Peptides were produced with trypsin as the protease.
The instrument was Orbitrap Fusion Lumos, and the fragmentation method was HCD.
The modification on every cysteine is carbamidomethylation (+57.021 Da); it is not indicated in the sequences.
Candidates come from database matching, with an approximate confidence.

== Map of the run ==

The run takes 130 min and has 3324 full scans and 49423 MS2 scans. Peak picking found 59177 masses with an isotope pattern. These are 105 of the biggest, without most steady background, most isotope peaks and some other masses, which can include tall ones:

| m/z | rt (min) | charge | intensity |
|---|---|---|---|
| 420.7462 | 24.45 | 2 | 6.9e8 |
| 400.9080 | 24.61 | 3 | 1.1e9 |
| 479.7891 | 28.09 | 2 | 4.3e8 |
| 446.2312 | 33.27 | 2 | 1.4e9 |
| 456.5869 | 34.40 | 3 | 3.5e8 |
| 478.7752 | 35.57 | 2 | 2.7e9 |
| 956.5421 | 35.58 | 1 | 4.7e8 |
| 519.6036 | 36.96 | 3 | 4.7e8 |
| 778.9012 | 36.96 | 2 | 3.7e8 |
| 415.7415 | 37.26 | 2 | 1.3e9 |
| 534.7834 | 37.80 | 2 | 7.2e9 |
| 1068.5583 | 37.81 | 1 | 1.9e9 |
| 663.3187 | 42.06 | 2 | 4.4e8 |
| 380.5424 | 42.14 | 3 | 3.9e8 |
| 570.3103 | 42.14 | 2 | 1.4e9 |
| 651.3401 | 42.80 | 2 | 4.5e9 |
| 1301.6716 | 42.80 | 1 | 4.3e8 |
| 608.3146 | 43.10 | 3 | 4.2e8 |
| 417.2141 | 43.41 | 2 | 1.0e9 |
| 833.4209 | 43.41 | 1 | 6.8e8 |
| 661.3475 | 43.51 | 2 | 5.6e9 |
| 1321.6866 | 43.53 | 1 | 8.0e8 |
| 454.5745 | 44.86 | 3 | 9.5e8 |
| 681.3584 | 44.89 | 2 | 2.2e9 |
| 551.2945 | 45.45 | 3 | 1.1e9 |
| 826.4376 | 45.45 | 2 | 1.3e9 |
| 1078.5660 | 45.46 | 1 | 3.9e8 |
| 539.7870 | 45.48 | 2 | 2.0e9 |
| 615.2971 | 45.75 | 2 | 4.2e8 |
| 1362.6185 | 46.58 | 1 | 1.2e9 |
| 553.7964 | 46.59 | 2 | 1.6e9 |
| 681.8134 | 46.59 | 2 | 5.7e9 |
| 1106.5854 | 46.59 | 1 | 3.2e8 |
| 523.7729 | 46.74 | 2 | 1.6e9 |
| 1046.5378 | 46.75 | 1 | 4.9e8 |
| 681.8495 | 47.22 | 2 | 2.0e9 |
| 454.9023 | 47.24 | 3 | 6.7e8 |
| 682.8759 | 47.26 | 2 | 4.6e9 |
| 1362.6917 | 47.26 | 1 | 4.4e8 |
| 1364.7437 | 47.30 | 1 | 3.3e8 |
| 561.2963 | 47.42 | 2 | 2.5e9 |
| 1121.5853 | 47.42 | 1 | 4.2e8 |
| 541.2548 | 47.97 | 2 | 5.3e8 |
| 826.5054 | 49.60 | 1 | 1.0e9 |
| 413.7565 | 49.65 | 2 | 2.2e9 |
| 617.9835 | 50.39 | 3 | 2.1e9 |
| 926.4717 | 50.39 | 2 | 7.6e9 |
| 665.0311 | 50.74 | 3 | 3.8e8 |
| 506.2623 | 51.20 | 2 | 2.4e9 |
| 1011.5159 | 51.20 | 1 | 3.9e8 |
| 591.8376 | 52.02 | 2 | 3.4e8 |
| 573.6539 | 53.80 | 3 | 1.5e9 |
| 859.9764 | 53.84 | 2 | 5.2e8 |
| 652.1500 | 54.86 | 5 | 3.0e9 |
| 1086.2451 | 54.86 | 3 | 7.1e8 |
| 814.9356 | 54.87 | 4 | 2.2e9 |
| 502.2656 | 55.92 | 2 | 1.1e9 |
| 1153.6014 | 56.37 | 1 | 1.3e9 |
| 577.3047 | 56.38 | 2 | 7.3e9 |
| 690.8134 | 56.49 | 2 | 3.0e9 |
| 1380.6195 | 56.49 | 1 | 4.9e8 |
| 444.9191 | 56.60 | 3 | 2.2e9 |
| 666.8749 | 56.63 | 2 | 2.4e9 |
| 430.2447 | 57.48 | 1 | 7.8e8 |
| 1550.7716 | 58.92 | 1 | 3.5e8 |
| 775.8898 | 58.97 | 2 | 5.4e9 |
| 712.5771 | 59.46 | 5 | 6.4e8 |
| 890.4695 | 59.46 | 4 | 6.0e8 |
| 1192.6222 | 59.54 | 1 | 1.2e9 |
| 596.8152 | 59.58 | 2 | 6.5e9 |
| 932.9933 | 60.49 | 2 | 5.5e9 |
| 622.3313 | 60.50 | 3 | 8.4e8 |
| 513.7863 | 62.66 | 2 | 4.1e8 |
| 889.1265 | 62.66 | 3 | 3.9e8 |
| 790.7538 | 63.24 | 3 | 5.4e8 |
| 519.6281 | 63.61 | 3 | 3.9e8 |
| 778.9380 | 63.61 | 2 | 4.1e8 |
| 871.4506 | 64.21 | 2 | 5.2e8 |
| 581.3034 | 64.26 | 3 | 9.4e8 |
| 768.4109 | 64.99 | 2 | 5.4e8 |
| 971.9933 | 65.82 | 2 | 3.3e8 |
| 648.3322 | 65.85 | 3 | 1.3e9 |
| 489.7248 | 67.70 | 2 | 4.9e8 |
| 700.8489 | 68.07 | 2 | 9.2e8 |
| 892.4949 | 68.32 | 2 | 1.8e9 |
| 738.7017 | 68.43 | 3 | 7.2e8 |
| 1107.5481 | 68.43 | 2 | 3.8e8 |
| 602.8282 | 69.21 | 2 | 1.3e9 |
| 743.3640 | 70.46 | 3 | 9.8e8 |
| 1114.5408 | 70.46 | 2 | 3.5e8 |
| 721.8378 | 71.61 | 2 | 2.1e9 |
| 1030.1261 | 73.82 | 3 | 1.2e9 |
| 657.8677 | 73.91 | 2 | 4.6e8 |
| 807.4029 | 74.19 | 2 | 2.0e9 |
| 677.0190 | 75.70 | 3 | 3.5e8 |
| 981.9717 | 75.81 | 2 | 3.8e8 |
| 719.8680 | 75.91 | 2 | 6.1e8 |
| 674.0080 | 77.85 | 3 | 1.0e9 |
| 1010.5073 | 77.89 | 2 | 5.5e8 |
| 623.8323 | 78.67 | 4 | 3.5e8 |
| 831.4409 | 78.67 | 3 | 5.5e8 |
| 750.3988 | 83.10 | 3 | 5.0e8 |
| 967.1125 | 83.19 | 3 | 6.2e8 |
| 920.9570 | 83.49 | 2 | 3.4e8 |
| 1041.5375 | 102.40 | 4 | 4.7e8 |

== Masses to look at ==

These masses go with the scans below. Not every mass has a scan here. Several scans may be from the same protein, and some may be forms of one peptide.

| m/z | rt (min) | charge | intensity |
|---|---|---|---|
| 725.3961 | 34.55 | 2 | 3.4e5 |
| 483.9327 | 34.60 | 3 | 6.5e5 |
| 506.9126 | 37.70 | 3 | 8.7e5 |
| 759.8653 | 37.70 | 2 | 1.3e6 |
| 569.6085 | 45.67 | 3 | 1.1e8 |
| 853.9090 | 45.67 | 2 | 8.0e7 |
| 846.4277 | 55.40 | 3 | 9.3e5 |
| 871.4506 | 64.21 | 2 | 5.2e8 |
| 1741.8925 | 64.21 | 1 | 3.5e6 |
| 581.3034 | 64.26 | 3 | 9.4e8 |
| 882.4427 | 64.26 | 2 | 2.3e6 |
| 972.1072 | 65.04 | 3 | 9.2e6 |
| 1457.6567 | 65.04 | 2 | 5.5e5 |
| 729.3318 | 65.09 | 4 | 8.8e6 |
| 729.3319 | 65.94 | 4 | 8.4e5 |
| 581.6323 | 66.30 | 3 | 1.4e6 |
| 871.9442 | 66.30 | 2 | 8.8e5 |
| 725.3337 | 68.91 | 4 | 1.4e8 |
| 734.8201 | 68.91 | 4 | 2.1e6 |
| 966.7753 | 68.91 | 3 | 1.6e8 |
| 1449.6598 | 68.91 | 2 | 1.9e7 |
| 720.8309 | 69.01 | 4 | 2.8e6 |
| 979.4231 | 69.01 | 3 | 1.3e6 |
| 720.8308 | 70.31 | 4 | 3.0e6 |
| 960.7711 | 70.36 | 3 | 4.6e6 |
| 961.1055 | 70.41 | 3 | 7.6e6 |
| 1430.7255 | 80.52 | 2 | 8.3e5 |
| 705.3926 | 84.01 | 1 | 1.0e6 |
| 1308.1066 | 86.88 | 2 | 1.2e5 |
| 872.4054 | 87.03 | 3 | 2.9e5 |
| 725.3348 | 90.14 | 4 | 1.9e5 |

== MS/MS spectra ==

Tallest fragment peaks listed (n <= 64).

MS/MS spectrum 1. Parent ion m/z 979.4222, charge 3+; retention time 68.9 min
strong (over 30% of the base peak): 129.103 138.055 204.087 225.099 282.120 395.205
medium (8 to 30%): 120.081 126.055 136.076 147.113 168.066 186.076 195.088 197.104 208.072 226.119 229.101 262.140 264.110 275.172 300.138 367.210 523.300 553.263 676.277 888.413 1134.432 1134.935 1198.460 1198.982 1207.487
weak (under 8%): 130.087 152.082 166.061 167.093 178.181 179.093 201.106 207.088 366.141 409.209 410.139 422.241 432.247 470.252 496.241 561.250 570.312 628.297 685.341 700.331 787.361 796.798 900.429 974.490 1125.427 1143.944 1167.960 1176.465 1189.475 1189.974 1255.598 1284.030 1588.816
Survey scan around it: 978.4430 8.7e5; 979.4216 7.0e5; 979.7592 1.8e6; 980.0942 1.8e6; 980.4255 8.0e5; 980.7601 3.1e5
Peak identities:
y1 +K: 147.113
y2 +D: 262.140
y3 +F: 409.209
y4 +S: 496.241
y5 +G: 553.263
y6 +F: 700.331
y7 +S: 787.361
y8 +T: 888.413
y21++: 1207.487
b2 +SH: 225.099
b3 +G: 282.120
b4 +L: 395.205
b5 +K: 523.300
b12: 1255.598
b12++: 628.297
y1-H2O: 129.103
y1-NH3: 130.087
y21-NH3++: 1198.982
b2-H2O: 207.088
b3-H2O: 264.110
a2: 197.104
a4: 367.210
internal HG-CO: 167.093
internal HG: 195.088
internal PM-CO: 201.106
internal PM: 229.101
internal PMA: 300.138
internal PMAFN: 561.250
internal PMAFND: 676.277
F immonium: 120.081
Y immonium: 136.076
Proposed sequence: SHGLKPMAFNDGIYYNSDTSFGSFDK and a calcium ion in place of two protons (+37.947 Da), position not fixed by the fragments
ID confidence: 0.90

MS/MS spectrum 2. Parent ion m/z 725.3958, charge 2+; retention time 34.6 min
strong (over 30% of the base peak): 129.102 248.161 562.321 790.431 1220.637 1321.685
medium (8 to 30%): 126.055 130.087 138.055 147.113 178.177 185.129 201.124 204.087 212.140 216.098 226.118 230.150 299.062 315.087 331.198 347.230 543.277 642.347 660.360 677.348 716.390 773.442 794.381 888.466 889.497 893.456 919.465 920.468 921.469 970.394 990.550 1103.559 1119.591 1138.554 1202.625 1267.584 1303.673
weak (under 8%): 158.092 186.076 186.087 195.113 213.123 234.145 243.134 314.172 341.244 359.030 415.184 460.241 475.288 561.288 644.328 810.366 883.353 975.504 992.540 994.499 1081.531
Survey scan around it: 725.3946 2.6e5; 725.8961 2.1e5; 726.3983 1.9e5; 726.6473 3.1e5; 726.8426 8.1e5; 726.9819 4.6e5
Peak identities:
y1 +K: 147.113
y2 +T: 248.161
y3 +V: 347.230
y4 +Q: 475.288
y5 +S: 562.321
y6 +D: 677.348
y7 +L: 790.431
y8 +V: 889.497
y9 +T: 990.550
y10 +E: 1119.591
y11 +T: 1220.637
y12 +T: 1321.685
b2 +KT: 230.150
b3 +T: 331.198
b4 +E: 460.241
b5 +T: 561.288
b6 +V: 660.360
b7 +L: 773.442
b8 +D: 888.466
b9 +S: 975.504
b10 +Q: 1103.559
b11 +V: 1202.625
b12 +T: 1303.673
y1-H2O: 129.102
y1-NH3: 130.087
b2-H2O: 212.140
b2-NH3: 213.123
b3-NH3: 314.172
b5-H2O: 543.277
b6-H2O: 642.347
prec-H2O++: 716.390
internal TV: 201.124
internal SQ: 216.098
Proposed sequence: KTTETVLDSQVTK
ID confidence: 0.99

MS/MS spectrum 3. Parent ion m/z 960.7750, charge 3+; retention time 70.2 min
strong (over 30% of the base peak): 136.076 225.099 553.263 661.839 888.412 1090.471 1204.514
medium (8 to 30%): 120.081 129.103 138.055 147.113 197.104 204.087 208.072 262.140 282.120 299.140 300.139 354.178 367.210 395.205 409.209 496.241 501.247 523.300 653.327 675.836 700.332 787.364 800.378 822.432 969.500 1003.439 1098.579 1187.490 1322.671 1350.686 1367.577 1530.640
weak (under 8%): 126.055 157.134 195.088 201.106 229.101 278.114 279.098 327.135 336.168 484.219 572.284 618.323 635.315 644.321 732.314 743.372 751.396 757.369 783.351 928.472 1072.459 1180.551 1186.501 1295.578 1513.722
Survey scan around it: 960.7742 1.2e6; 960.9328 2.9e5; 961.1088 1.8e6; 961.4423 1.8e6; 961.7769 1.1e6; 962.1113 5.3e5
Against scan 1, this peptide measures about 55.94 Da lighter. Shared peaks include scan 1's y1, y2, y3, y4, y5, y6, y7 and y8.
Peak identities:
y1 +K: 147.113
y2 +D: 262.140
y3 +F: 409.209
y4 +S: 496.241
y5 +G: 553.263
y6 +F: 700.332
y7 +S: 787.364
y8 +T: 888.412
y9 +D: 1003.439
y10 +S: 1090.471
y11 +N: 1204.514
y12 +Y: 1367.577
y13 +Y: 1530.640
b2 +SH: 225.099
b3 +G: 282.120
b4 +L: 395.205
b5 +K: 523.300
b7 +PM: 751.396
b8 +A: 822.432
b9 +F: 969.500
b11 +ND[Dehydrated]: 1180.551
b13++ +GI: 675.836
b14 +Y: 1513.722
b14++: 757.369
y1-H2O: 129.103
y10-H2O: 1072.459
y11-H2O: 1186.501
y11-NH3: 1187.490
a2: 197.104
a4: 367.210
internal HG: 195.088
internal PM-CO: 201.106
internal PM: 229.101
internal YN: 278.114
internal YY-CO: 299.140
internal PMA: 300.139
internal YY: 327.135
F immonium: 120.081
Y immonium: 136.076
Proposed sequence: SHGLKPMAFND[Dehydrated]GIYYNSDTSFGSFDK
ID confidence: 0.85
Also possible: something unlisted (0.15)

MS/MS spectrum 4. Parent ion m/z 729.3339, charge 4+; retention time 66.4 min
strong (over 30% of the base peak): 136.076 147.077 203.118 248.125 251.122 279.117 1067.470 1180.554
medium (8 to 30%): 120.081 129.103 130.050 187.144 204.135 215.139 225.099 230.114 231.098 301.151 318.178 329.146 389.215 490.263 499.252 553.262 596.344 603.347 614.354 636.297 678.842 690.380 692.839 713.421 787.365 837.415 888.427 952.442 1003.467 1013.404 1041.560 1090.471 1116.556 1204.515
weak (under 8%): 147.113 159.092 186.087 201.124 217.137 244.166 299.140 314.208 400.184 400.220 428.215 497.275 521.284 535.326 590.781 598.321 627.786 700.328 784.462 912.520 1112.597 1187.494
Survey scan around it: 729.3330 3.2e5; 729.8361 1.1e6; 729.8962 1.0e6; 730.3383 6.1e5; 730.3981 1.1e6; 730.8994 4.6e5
Relative to scan 1, the neutral mass is about 21.94 Da lighter. Recurring here: that scan's b2, y1, y5, y6 and y7.
Peak identities:
y1 +K: 147.113
y5: 553.262
y6 +F: 700.328
y7 +S: 787.365
y10 +SDT: 1090.471
y11 +N: 1204.515
b2 +SH: 225.099
b12++: 636.297
b13++ +I: 692.839
y1-H2O: 129.103
y11-NH3: 1187.494
b12-NH3++: 627.786
internal NDGI: 400.184
F immonium: 120.081
Y immonium: 136.076
Proposed sequence: SHGLKPM[Oxidation]AFNDGIYYNSDTSFGSFDK
ID confidence: 0.90
Apparently also in the isolation window: FMLDDM[Oxidation]SITANGK/2 at m/z 729.84, with y2 204.135, b2 279.117, y3 318.178, y4 389.215, y5 490.263, y6 603.347, y7 690.380, y8 837.415, y9 952.442, y10 1067.470, y11 1180.554

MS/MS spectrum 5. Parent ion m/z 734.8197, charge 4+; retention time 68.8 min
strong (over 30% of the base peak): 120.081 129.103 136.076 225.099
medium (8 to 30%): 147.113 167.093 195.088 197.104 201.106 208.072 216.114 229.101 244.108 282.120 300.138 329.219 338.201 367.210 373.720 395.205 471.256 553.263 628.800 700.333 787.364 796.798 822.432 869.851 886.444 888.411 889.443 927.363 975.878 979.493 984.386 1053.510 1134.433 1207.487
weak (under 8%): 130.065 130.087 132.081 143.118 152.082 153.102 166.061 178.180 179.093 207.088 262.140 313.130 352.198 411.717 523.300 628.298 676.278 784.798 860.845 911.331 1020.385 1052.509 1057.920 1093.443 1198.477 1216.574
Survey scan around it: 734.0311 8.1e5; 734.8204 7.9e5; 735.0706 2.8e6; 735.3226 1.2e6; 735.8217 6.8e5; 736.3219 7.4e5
The same neutral mass as scan 1, at another charge and at about the same time. Shared peaks include scan 1's b12++, y1, y2, y5, y6, y7, y8 and y21++.
Peak identities:
y1 +K: 147.113
y2 +D: 262.140
y5 +GSF: 553.263
y6 +F: 700.333
y7 +S: 787.364
y8 +T: 888.411
y13++: 784.798
y15++ +GI: 869.851
y16++ +D: 927.363
y17++ +N: 984.386
y18++ +F: 1057.920
y19++ +A: 1093.443
y21++ +PM: 1207.487
b2 +SH: 225.099
b3 +G: 282.120
b4 +L: 395.205
b5 +K: 523.300
b8 +PMA: 822.432
b8++: 411.717
b12++: 628.298
y1-H2O: 129.103
y1-NH3: 130.087
y15-H2O++: 860.845
y17-NH3++: 975.878
y21-H2O++: 1198.477
b2-H2O: 207.088
a2: 197.104
a4: 367.210
internal HG-CO: 167.093
internal HG: 195.088
internal PM-CO: 201.106
internal PM: 229.101
internal PMA: 300.138
internal PMAFND: 676.278
F immonium: 120.081
Y immonium: 136.076
b12++ isotope: 628.800
Proposed sequence: SHGLKPMAFNDGIYYNSDTSFGSFDK plus a calcium ion in place of two protons (+37.947 Da), site not determined
ID confidence: 0.90

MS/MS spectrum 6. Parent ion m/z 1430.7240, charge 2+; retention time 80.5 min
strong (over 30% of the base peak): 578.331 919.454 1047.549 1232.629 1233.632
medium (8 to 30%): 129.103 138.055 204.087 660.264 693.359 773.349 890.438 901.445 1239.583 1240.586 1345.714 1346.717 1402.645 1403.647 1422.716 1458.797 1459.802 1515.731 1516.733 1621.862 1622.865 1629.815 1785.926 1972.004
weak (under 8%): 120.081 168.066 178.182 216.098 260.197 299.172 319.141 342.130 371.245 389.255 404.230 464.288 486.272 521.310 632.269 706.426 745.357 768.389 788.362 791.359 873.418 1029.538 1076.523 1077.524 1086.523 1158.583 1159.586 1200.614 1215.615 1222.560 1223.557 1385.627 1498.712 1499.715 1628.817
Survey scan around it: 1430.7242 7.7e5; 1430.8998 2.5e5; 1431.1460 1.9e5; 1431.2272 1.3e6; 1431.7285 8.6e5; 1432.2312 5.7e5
Peak identities:
y2 +LK: 260.197
y4 +GF: 464.288
y5 +G: 521.310
y6 +G: 578.331
y7 +D: 693.359
y9 +PE: 919.454
y10 +K: 1047.549
y12 +GQ: 1232.629
y13 +L: 1345.714
y14 +I: 1458.797
y15 +Y: 1621.862
b3 +KFL: 389.255
b8: 890.438
b9 +W: 1076.523
b10 +Y: 1239.583
b11 +Y: 1402.645
b12 +I: 1515.731
b13 +L: 1628.817
y1-H2O: 129.103
y9-H2O: 901.445
y10-H2O: 1029.538
y11-NH3: 1158.583
b3-H2O: 371.245
b4-NH3: 486.272
b8-NH3: 873.418
b10-NH3: 1222.560
b11-NH3: 1385.627
b12-NH3: 1498.712
internal NT: 216.098
internal LGQ: 299.172
internal GGGF: 319.141
internal PED: 342.130
F immonium: 120.081
b9 isotope: 1077.524
y11-NH3 isotope: 1159.586
b10-NH3 isotope: 1223.557
y12 isotope: 1233.632
b10 isotope: 1240.586
y13 isotope: 1346.717
b11 isotope: 1403.647
y14 isotope: 1459.802
b12-NH3 isotope: 1499.715
b12 isotope: 1516.733
y15 isotope: 1622.865
b13 isotope: 1629.815
Proposed sequence: KFLNTNGDWYYILGQKPEDGGGFLK
ID confidence: 0.99

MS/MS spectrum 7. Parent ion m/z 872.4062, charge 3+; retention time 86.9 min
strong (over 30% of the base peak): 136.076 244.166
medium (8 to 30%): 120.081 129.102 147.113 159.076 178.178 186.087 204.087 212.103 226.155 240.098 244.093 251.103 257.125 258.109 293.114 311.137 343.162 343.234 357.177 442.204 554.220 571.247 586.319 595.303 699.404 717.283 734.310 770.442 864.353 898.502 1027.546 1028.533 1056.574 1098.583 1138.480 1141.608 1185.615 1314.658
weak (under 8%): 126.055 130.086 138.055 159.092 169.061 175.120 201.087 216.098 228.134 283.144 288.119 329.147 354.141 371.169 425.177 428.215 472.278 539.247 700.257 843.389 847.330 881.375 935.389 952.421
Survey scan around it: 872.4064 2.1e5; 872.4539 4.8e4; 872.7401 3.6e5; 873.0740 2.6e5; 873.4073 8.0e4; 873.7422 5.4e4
Peak identities:
y1 +K: 147.113
y2 +P: 244.166
y3 +V: 343.234
y4 +E: 472.278
y5 +N: 586.319
y6 +L: 699.404
y7 +A: 770.442
y8 +Q: 898.502
y9 +E: 1027.546
y10 +A: 1098.583
y11 +S: 1185.615
y12 +E: 1314.658
b2 +AN: 186.087
b3 +A: 257.125
b4 +N: 371.169
b5 +A: 442.204
b6 +E: 571.247
b7 +Y: 734.310
b8 +F: 881.375
b9 +A: 952.421
b11 +AD: 1138.480
y1-H2O: 129.102
y1-NH3: 130.086
y2-H2O: 226.155
b2-NH3: 169.061
b3-NH3: 240.098
b4-NH3: 354.141
b5-NH3: 425.177
b6-NH3: 554.220
b7-NH3: 717.283
b8-NH3: 864.353
b9-NH3: 935.389
internal SA: 159.076
internal AE: 201.087
internal NE-CO: 216.098
internal LN: 228.134
internal NE: 244.093
internal EQ: 258.109
internal YF-CO: 283.144
internal ESA: 288.119
internal EY: 293.114
internal YF: 311.137
internal AEQ: 329.147
internal NEV: 343.162
internal LNE: 357.177
internal ALNE: 428.215
F immonium: 120.081
Y immonium: 136.076
Proposed sequence: ANANAEYFAADYESAEQALNEVPK
ID confidence: 0.98

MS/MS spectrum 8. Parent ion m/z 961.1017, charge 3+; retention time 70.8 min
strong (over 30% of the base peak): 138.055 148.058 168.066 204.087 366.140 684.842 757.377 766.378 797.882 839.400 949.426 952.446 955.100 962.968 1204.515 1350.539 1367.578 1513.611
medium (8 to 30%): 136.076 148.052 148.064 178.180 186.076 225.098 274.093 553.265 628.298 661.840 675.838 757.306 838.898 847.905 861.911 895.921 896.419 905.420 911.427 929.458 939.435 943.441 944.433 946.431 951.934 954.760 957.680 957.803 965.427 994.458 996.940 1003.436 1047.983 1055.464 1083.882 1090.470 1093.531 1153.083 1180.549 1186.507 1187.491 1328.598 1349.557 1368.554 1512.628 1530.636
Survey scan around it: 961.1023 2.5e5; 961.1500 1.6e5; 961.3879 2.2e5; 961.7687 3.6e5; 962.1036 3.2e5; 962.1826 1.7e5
Peak identities: none made
Proposed sequence: not identified

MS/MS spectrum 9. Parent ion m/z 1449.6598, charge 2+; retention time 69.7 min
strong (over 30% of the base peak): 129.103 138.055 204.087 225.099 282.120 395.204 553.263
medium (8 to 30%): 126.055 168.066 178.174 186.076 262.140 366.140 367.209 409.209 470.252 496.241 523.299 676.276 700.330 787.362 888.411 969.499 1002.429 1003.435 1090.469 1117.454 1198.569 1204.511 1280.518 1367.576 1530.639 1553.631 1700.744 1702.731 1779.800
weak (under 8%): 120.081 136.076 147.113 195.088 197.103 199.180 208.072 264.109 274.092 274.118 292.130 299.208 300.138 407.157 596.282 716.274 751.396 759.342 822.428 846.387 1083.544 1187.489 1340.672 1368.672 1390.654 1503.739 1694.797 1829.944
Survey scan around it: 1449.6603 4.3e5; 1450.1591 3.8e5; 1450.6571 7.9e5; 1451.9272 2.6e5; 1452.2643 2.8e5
Against scan 4, this peptide measures about 16.00 Da lighter. Recurring here: scan 4's b2, y1, y5, y6, y7, y10 and y11.
Peak identities:
y1 +K: 147.113
y2 +D: 262.140
y3 +F: 409.209
y4 +S: 496.241
y5 +G: 553.263
y6 +F: 700.330
y7 +S: 787.362
y8 +T: 888.411
y9 +D: 1003.435
y10 +S: 1090.469
y11 +N: 1204.511
y12 +Y: 1367.576
y13 +Y: 1530.639
y15 +GI: 1700.744
b2 +SH: 225.099
b3 +G: 282.120
b4 +L: 395.204
b5 +K: 523.299
b7 +PM: 751.396
b8 +A: 822.428
b9 +F: 969.499
b10 +N: 1083.544
b11 +D: 1198.569
b13 +GI: 1368.672
b15 +YY: 1694.797
y1-H2O: 129.103
y11-NH3: 1187.489
b3-H2O: 264.109
a2: 197.103
a4: 367.209
a13: 1340.672
internal HG: 195.088
internal SFG-H2O: 274.118
internal SFG: 292.130
internal GLK: 299.208
internal PMA: 300.138
internal GSFD: 407.157
internal PMAFND: 676.276
F immonium: 120.081
Y immonium: 136.076
Proposed sequence: SHGLKPMAFNDGIYYNSDTSFGSFDK
ID confidence: 0.99

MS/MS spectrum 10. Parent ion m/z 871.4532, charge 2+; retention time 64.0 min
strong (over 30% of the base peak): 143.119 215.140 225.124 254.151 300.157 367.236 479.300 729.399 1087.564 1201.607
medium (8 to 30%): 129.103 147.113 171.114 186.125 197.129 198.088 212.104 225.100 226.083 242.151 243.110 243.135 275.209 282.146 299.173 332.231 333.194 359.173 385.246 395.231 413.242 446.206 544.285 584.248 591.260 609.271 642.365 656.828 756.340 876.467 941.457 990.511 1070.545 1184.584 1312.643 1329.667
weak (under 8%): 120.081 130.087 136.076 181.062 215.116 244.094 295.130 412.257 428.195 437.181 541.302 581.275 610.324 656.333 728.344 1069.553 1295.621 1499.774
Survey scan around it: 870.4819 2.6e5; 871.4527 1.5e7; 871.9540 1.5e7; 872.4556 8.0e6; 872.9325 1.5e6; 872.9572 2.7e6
Peak identities:
y1 +K: 147.113
y2 +K: 275.209
y3 +G: 332.231
y4 +F: 479.300
y5 +Y: 642.365
y6 +S: 729.399
y7 +F: 876.467
y8 +N: 990.511
y9 +P: 1087.564
y9++: 544.285
y10 +N: 1201.607
y11 +Q: 1329.667
y13 +GI: 1499.774
b2 +EL: 243.135
b3 +G: 300.157
b4 +I: 413.242
b5 +Q: 541.302
y1-H2O: 129.103
y1-NH3: 130.087
y9-H2O: 1069.553
y9-NH3: 1070.545
y10-NH3: 1184.584
y11-NH3: 1312.643
y11-H2O++: 656.333
y11-NH3++: 656.828
b2-H2O: 225.124
b3-H2O: 282.146
b4-H2O: 395.231
a2: 215.140
a4: 385.246
internal LG-CO: 143.119
internal LG: 171.114
internal GK: 186.125
internal NP: 212.104
internal QN-CO: 215.116
internal IQ: 242.151
internal QN: 243.110
internal GIQ: 299.173
internal FGK: 333.194
internal PNF: 359.173
internal LGIQ: 412.257
internal PNFS: 446.206
internal PNFSY: 609.271
internal PNFSYF: 756.340
F immonium: 120.081
Y immonium: 136.076
Proposed sequence: ELGIQNPNFSYFGKK
ID confidence: 0.99

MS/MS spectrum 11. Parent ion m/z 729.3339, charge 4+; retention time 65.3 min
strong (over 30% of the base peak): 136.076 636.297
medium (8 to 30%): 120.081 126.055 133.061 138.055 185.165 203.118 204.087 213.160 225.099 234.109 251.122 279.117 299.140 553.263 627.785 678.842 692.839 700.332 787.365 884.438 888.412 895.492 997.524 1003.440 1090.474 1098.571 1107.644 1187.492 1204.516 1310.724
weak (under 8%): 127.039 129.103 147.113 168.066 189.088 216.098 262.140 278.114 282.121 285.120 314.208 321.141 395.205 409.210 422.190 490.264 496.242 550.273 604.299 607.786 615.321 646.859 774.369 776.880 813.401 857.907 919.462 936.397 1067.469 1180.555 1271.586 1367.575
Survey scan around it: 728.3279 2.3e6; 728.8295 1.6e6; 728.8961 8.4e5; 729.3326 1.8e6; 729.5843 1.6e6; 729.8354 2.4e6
The same precursor as scan 4. Shared peaks include scan 4's b12++, b13++, y1, y5, y6, y7, y10 and y11.
Peak identities:
y1 +K: 147.113
y2 +D: 262.140
y3 +F: 409.210
y4 +S: 496.242
y5 +G: 553.263
y6 +F: 700.332
y7 +S: 787.365
y8 +T: 888.412
y9 +D: 1003.440
y10 +S: 1090.474
y11 +N: 1204.516
y12 +Y: 1367.575
b2 +SH: 225.099
b3 +G: 282.121
b4 +L: 395.205
b10++: 550.273
b11++ +D: 607.786
b12 +G: 1271.586
b12++: 636.297
b13++ +I: 692.839
b14++ +Y: 774.369
y1-H2O: 129.103
y11-NH3: 1187.492
b12-NH3++: 627.785
internal TS: 189.088
internal YN: 278.114
F immonium: 120.081
Y immonium: 136.076
Proposed sequence: SHGLKPM[Oxidation]AFNDGIYYNSDTSFGSFDK
ID confidence: 0.99

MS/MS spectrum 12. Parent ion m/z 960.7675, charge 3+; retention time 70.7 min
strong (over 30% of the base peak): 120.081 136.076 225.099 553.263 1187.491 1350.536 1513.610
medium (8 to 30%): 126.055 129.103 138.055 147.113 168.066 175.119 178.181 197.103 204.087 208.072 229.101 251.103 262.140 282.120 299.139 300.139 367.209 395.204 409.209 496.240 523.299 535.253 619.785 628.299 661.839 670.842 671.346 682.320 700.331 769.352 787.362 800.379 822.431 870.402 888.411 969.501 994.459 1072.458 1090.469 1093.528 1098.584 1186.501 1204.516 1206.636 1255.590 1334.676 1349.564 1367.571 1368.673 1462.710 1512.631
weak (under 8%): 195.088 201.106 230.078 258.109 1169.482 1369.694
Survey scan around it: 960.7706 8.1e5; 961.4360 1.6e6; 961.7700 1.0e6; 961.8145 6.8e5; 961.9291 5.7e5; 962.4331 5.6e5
Peak identities: none made
Proposed sequence: unassigned

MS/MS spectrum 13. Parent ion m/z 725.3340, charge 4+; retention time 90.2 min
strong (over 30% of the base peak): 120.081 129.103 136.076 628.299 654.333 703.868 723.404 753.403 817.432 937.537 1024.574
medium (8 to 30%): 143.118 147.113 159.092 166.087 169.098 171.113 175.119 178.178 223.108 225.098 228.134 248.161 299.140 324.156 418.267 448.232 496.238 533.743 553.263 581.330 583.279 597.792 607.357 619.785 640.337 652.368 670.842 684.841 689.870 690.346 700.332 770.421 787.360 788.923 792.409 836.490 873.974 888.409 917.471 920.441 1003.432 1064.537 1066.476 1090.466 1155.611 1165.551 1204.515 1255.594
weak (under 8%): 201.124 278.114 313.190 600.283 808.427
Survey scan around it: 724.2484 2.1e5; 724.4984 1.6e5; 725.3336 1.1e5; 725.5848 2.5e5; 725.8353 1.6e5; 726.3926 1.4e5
Same neutral mass as scan 9, at another charge, but 21 min later. Shared peaks include scan 9's y4, y5, y6, y7, y8, y9, y10 and y11.
Peak identities:
y1 +K: 147.113
y4 +SFD: 496.238
y5 +G: 553.263
y6 +F: 700.332
y7 +S: 787.360
y8 +T: 888.409
y9 +D: 1003.432
y10 +S: 1090.466
y11 +N: 1204.515
b2 +SH: 225.098
b12: 1255.594
b12++: 628.299
b13++ +I: 684.841
y1-H2O: 129.103
b12-NH3++: 619.785
F immonium: 120.081
Y immonium: 136.076
Proposed sequence: SHGLKPMAFNDGIYYNSDTSFGSFDK
ID confidence: 0.90
Apparently also in the isolation window: KLPETGTHDSAGLVVAGLMSTLAAYGLTK/4 at m/z 726.14, with y2 248.161, y4 418.267, y5 581.330, y6 652.368, y7 723.404, y8 836.490, y9 937.537, y10 1024.574, y11 1155.611

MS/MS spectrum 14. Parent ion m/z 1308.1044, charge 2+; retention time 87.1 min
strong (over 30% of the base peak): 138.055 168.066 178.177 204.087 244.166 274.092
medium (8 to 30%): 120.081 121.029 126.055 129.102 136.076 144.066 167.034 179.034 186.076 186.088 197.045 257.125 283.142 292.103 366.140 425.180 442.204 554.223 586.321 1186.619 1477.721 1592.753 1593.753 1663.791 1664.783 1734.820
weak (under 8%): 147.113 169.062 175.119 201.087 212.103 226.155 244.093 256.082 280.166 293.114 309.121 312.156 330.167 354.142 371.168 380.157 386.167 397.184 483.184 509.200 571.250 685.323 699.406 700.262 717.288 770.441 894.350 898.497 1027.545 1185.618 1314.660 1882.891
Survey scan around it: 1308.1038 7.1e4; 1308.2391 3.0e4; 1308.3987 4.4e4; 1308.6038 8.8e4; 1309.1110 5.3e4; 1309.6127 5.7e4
Same neutral mass as scan 7, in a different charge state and at about the same time. Recurring here: that scan's y2, y5, y6, y7, y8, y9, y11 and y12.
Peak identities:
y1 +K: 147.113
y2 +P: 244.166
y5 +NEV: 586.321
y6 +L: 699.406
y7 +A: 770.441
y8 +Q: 898.497
y9 +E: 1027.545
y11 +SA: 1185.618
y12 +E: 1314.660
y13 +Y: 1477.721
y14 +D: 1592.753
y15 +A: 1663.791
y16 +A: 1734.820
b2 +AN: 186.088
b3 +A: 257.125
b4 +N: 371.168
b5 +A: 442.204
b6 +E: 571.250
y1-H2O: 129.102
y2-H2O: 226.155
b2-NH3: 169.062
b4-NH3: 354.142
b5-NH3: 425.180
b6-NH3: 554.223
b7-NH3: 717.288
internal ANAE: 386.167
F immonium: 120.081
Y immonium: 136.076
y11 isotope: 1186.619
y14 isotope: 1593.753
y15 isotope: 1664.783
Proposed sequence: ANANAEYFAADYESAEQALNEVPK
ID confidence: 0.99

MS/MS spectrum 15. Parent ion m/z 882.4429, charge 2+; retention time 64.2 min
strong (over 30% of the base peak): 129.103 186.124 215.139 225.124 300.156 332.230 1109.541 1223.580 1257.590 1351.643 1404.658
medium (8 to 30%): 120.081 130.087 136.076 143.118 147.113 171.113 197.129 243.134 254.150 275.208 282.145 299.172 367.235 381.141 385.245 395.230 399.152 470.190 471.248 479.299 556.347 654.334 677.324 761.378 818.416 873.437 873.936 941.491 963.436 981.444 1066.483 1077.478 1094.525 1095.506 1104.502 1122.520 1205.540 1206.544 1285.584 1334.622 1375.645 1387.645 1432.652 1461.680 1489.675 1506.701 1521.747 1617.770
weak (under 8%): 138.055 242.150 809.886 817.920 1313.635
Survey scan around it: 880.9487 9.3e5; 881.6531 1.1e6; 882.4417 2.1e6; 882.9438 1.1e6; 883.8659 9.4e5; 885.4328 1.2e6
Peak identities: none made
Proposed sequence: no confident match

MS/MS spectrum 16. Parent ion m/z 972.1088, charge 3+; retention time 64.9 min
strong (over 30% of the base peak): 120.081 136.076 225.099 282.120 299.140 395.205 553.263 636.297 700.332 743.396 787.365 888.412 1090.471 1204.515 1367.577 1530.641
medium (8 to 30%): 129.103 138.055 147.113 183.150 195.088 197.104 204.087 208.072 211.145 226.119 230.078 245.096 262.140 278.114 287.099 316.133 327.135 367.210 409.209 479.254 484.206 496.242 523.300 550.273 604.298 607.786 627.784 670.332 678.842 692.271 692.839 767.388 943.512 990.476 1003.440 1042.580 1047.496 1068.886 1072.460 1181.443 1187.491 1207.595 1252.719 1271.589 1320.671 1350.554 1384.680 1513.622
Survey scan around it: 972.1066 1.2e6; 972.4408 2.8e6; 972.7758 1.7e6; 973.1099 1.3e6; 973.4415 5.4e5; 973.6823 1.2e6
The same neutral mass as scan 4, at another charge, but 2 min earlier. Recurring here: scan 4's b12++, b13++, y1, y5, y6, y7, y10 and y11.
Peak identities:
y1 +K: 147.113
y2 +D: 262.140
y3 +F: 409.209
y4 +S: 496.242
y5 +G: 553.263
y6 +F: 700.332
y7 +S: 787.365
y8 +T: 888.412
y9 +D: 1003.440
y10 +S: 1090.471
y11 +N: 1204.515
y12 +Y: 1367.577
y13 +Y: 1530.641
b2 +SH: 225.099
b3 +G: 282.120
b4 +L: 395.205
b5 +K: 523.300
b7 +PM[Oxidation]: 767.388
b10++ +AFN: 550.273
b11++ +D: 607.786
b12 +G: 1271.589
b12++: 636.297
b13 +I: 1384.680
b13++: 692.839
y1-H2O: 129.103
y10-H2O: 1072.460
y11-NH3: 1187.491
y12-NH3: 1350.554
y13-NH3: 1513.622
b12-CH4SO: 1207.595
b12-NH3++: 627.784
b13-CH4SO: 1320.671
a2: 197.104
a4: 367.210
internal HG: 195.088
internal ND: 230.078
internal PM[Oxidation]: 245.096
internal YN: 278.114
internal NDG: 287.099
internal YY-CO: 299.140
internal PM[Oxidation]A: 316.133
internal YY: 327.135
internal PM[Oxidation]AFND: 692.271
F immonium: 120.081
Y immonium: 136.076
Proposed sequence: SHGLKPM[Oxidation]AFNDGIYYNSDTSFGSFDK
ID confidence: 0.99

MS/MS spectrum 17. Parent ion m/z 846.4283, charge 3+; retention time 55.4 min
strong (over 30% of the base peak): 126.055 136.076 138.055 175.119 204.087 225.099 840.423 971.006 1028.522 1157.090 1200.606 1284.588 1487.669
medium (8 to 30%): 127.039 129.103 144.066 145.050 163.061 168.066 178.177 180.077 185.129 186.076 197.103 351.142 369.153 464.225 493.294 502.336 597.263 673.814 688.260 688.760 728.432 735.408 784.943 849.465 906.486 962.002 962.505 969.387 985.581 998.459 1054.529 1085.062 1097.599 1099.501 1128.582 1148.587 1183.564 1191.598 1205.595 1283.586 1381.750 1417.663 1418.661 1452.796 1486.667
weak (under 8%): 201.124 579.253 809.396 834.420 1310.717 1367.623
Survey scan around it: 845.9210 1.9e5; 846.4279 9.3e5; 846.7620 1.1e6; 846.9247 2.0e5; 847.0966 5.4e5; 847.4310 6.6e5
Peak identities:
y1 +R: 175.119
y4 +LIT: 502.336
y6 +PE: 728.432
y8 +TR: 985.581
y8++: 493.294
y13++: 735.408
y14++ +V: 784.943
y15++ +E: 849.465
y16++ +N: 906.486
y17++ +E: 971.006
y18++ +D: 1028.522
y19++ +L: 1085.062
y20++ +S: 1128.582
y21++ +G: 1157.090
y22++ +S: 1200.606
b2 +HS: 225.099
b4 +GS: 369.153
b6 +LD: 597.263
b9 +ENE: 969.387
y9-NH3: 1097.599
y11-NH3: 1310.717
y12-NH3: 1381.750
y13-NH3: 1452.796
y17-H2O++: 962.002
y21-NH3++: 1148.587
y22-H2O++: 1191.598
b4-H2O: 351.142
b5-H2O: 464.225
b6-H2O: 579.253
a2: 197.103
prec-H2O+++: 840.423
internal SL: 201.124
y17-H2O++ isotope: 962.505
Proposed sequence: HSGSLDENEVAANVETRPELITR
ID confidence: 0.99

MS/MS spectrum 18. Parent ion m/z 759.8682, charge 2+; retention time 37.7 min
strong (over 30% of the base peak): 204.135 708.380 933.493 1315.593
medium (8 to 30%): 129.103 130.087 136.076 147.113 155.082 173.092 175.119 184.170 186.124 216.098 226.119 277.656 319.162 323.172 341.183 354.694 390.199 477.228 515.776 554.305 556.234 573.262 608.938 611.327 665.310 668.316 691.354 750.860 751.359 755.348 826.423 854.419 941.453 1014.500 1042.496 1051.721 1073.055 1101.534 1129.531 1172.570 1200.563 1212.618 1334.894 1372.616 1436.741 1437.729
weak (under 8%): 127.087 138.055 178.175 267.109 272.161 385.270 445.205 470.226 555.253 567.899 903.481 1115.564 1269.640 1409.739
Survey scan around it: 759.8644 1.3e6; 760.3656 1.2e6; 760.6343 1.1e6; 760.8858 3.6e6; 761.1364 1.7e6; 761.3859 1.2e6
Peak identities:
y1 +K: 147.113
y2 +G: 204.135
y3 +D: 319.162
y4 +A: 390.199
y5 +S: 477.228
y7 +ST: 665.310
b5: 668.316
b6 +S: 755.348
b7 +V: 854.419
b8 +S: 941.453
b9 +T: 1042.496
b10 +S: 1129.531
b11 +A: 1200.563
b12 +D: 1315.593
b13 +G: 1372.616
y1-H2O: 129.103
y1-NH3: 130.087
y2-H2O: 186.124
a7: 826.423
a9: 1014.500
a10: 1101.534
a11: 1172.570
prec-H2O++: 750.860
Y immonium: 136.076
prec-H2O++ isotope: 751.359
Proposed sequence: RSNFYSVSTSADGK
ID confidence: 0.99

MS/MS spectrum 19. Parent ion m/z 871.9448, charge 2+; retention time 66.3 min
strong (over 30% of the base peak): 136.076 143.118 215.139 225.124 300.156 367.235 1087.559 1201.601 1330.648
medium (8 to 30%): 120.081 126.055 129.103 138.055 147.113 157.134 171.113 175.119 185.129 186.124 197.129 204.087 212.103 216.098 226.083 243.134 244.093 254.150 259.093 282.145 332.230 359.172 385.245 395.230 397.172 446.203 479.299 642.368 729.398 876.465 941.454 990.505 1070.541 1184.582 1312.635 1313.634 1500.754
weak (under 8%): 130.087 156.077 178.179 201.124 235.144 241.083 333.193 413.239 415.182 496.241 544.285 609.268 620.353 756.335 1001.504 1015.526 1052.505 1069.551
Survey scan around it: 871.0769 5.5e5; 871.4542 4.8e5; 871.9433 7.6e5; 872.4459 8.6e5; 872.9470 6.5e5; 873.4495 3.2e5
Compared with scan 10, the neutral mass is about 0.98 Da heavier. Recurring here: scan 10's y4, y5, y6, y7, y8, y9, y9++ and y10. Shifted by that mass: that scan's y11 to 1330.648, y13 to 1500.754.
Peak identities:
y1 +K: 147.113
y3 +GK: 332.230
y4 +F: 479.299
y5 +Y: 642.368
y6 +S: 729.398
y7 +F: 876.465
y8 +N: 990.505
y9 +P: 1087.559
y9++: 544.285
y10 +N: 1201.601
y11 +Q[Deamidated]: 1330.648
y13 +GI: 1500.754
b2 +EL: 243.134
b3 +G: 300.156
b4 +I: 413.239
y1-H2O: 129.103
y1-NH3: 130.087
y9-H2O: 1069.551
y9-NH3: 1070.541
y10-NH3: 1184.582
y11-H2O: 1312.635
b2-H2O: 225.124
b3-H2O: 282.145
b4-H2O: 395.230
a2: 215.139
a4: 385.245
internal LG-CO: 143.118
internal LG: 171.113
internal GK: 186.124
internal NP: 212.103
internal Q[Deamidated]N-CO: 216.098
internal Q[Deamidated]N: 244.093
internal FGK: 333.193
internal PNF: 359.172
internal PNFS: 446.203
internal PNFSY: 609.268
internal PNFSYF: 756.335
F immonium: 120.081
Y immonium: 136.076
Proposed sequence: ELGIQ[Deamidated]NPNFSYFGKK
ID confidence: 0.98

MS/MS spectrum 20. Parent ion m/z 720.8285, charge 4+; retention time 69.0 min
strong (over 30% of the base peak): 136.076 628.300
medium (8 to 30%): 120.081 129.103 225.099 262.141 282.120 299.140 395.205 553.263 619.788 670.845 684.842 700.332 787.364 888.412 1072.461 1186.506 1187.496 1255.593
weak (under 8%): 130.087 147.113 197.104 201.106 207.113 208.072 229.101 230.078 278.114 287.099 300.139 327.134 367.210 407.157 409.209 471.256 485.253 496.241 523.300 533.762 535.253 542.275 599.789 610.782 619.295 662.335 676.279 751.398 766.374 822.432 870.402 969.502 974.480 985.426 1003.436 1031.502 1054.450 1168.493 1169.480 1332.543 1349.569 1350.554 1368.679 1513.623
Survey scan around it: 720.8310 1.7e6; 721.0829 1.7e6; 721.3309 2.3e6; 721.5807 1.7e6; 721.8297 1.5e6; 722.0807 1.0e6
Same neutral mass as scan 3, in a different charge state. A modification may sit on another residue here, which would move the fragments between the two sites. The peaks in common include that scan's y1, y2, y3, y4, y5, y6, y7 and y8.
Peak identities:
y1 +K: 147.113
y2 +D: 262.141
y3 +F: 409.209
y4 +S: 496.241
y5 +G: 553.263
y6 +F: 700.332
y7 +S: 787.364
y8 +T: 888.412
y9 +D[Dehydrated]: 985.426
y10 +S: 1072.461
y11 +N: 1186.506
y12 +Y: 1349.569
b2 +SH: 225.099
b3 +G: 282.120
b4 +L: 395.205
b5 +K: 523.300
b7 +PM: 751.398
b8 +A: 822.432
b9 +F: 969.502
b9++: 485.253
b10++ +N: 542.275
b11++ +D: 599.789
b12 +G: 1255.593
b12++: 628.300
b13 +I: 1368.679
b13++: 684.842
b14++ +Y: 766.374
y1-H2O: 129.103
y1-NH3: 130.087
y5-H2O: 535.253
y8-H2O: 870.402
y10-H2O: 1054.450
y11-H2O: 1168.493
y11-NH3: 1169.480
y12-NH3: 1332.543
b10-NH3++: 533.762
b12-H2O++: 619.295
b12-NH3++: 619.788
a2: 197.104
a4: 367.210
internal PM-CO: 201.106
internal PM: 229.101
internal ND: 230.078
internal YN: 278.114
internal NDG: 287.099
internal YY-CO: 299.140
internal PMA: 300.139
internal YY: 327.134
internal GSFD: 407.157
internal PMAFND: 676.279
F immonium: 120.081
Y immonium: 136.076
Proposed sequence: SHGLKPMAFNDGIYYNSD[Dehydrated]TSFGSFDK
ID confidence: 0.60
Also possible: SHGLKPMAFNDGIYYNS[Dehydrated]DTSFGSFDK (0.30); something unlisted (0.10)
Same sequence; the site is what is uncertain.

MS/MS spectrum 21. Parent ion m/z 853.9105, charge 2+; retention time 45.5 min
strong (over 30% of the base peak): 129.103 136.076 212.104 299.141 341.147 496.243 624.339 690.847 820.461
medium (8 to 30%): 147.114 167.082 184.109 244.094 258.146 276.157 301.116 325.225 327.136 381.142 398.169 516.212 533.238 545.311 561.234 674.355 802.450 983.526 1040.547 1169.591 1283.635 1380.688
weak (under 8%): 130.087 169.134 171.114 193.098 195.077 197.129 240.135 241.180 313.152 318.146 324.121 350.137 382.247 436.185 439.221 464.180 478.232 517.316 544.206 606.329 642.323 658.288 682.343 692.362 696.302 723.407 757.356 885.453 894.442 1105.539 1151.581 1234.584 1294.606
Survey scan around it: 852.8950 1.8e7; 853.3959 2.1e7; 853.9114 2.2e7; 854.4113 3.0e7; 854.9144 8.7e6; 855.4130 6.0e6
Peak identities:
y1 +K: 147.114
y2 +E: 276.157
y3 +Y: 439.221
y4 +G: 496.243
y5 +K: 624.339
y6 +V: 723.407
y7 +P: 820.461
y8 +Y: 983.526
y9 +G: 1040.547
y10 +E: 1169.591
y11 +N: 1283.635
y11++: 642.323
y12 +P: 1380.688
y12++: 690.847
b2 +YY: 327.136
y1-H2O: 129.103
y1-NH3: 130.087
y2-H2O: 258.146
y4-H2O: 478.232
y5-H2O: 606.329
y7-H2O: 802.450
y10-H2O: 1151.581
a2: 299.141
internal PV-CO: 169.134
internal PN-CO: 184.109
internal PV: 197.129
internal PN: 212.104
internal NE: 244.094
internal NEG: 301.116
internal GYP: 318.146
internal PVK: 325.225
internal PNE: 341.147
internal EGY: 350.137
internal PVKG: 382.247
internal PNEG: 398.169
internal NEGY: 464.180
internal PVKGY: 545.311
internal PNEGY: 561.234
internal PNEGYP: 658.288
internal PVKGYE: 674.355
Y immonium: 136.076
Proposed sequence: YYPNEGYPVKGYEK
ID confidence: 0.99

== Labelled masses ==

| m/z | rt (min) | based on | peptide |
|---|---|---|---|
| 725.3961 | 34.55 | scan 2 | KTTETVLDSQVTK |
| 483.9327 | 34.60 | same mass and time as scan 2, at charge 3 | KTTETVLDSQVTK |
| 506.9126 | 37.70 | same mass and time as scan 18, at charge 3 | RSNFYSVSTSADGK |
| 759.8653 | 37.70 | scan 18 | RSNFYSVSTSADGK |
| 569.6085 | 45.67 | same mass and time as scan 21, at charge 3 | YYPNEGYPVKGYEK |
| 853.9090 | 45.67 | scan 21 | YYPNEGYPVKGYEK |
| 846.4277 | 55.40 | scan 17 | HSGSLDENEVAANVETRPELITR |
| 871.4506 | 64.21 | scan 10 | ELGIQNPNFSYFGKK |
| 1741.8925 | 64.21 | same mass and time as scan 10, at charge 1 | ELGIQNPNFSYFGKK |
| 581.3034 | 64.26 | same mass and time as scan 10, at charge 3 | ELGIQNPNFSYFGKK |
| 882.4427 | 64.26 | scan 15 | unknown |
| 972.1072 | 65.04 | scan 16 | SHGLKPM[Oxidation]AFNDGIYYNSDTSFGSFDK |
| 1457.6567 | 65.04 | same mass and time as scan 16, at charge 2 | SHGLKPM[Oxidation]AFNDGIYYNSDTSFGSFDK |
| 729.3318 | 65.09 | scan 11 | SHGLKPM[Oxidation]AFNDGIYYNSDTSFGSFDK |
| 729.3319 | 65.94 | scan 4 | SHGLKPM[Oxidation]AFNDGIYYNSDTSFGSFDK |
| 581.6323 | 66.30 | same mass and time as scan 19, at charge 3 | ELGIQ[Deamidated]NPNFSYFGKK |
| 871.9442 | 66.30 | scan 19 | ELGIQ[Deamidated]NPNFSYFGKK |
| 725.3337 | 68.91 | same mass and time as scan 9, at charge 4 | SHGLKPMAFNDGIYYNSDTSFGSFDK |
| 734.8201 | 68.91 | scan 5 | SHGLKPMAFNDGIYYNSDTSFGSFDK with a calcium ion in place of two protons (+37.947 Da); the site is not settled |
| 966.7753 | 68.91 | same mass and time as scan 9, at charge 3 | SHGLKPMAFNDGIYYNSDTSFGSFDK |
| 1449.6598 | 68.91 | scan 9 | SHGLKPMAFNDGIYYNSDTSFGSFDK |
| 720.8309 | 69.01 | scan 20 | SHGLKPMAFNDGIYYNSD[Dehydrated]TSFGSFDK (site uncertain) |
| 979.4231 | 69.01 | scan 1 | SHGLKPMAFNDGIYYNSDTSFGSFDK with a calcium ion in place of two protons (+37.947 Da) (unlocalised) |
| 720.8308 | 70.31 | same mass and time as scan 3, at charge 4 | SHGLKPMAFND[Dehydrated]GIYYNSDTSFGSFDK |
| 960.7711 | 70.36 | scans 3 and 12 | SHGLKPMAFND[Dehydrated]GIYYNSDTSFGSFDK |
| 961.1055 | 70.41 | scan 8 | unknown |
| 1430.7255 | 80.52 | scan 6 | KFLNTNGDWYYILGQKPEDGGGFLK |
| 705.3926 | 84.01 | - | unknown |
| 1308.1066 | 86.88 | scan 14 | ANANAEYFAADYESAEQALNEVPK |
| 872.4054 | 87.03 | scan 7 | ANANAEYFAADYESAEQALNEVPK |
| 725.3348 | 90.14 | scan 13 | SHGLKPMAFNDGIYYNSDTSFGSFDK |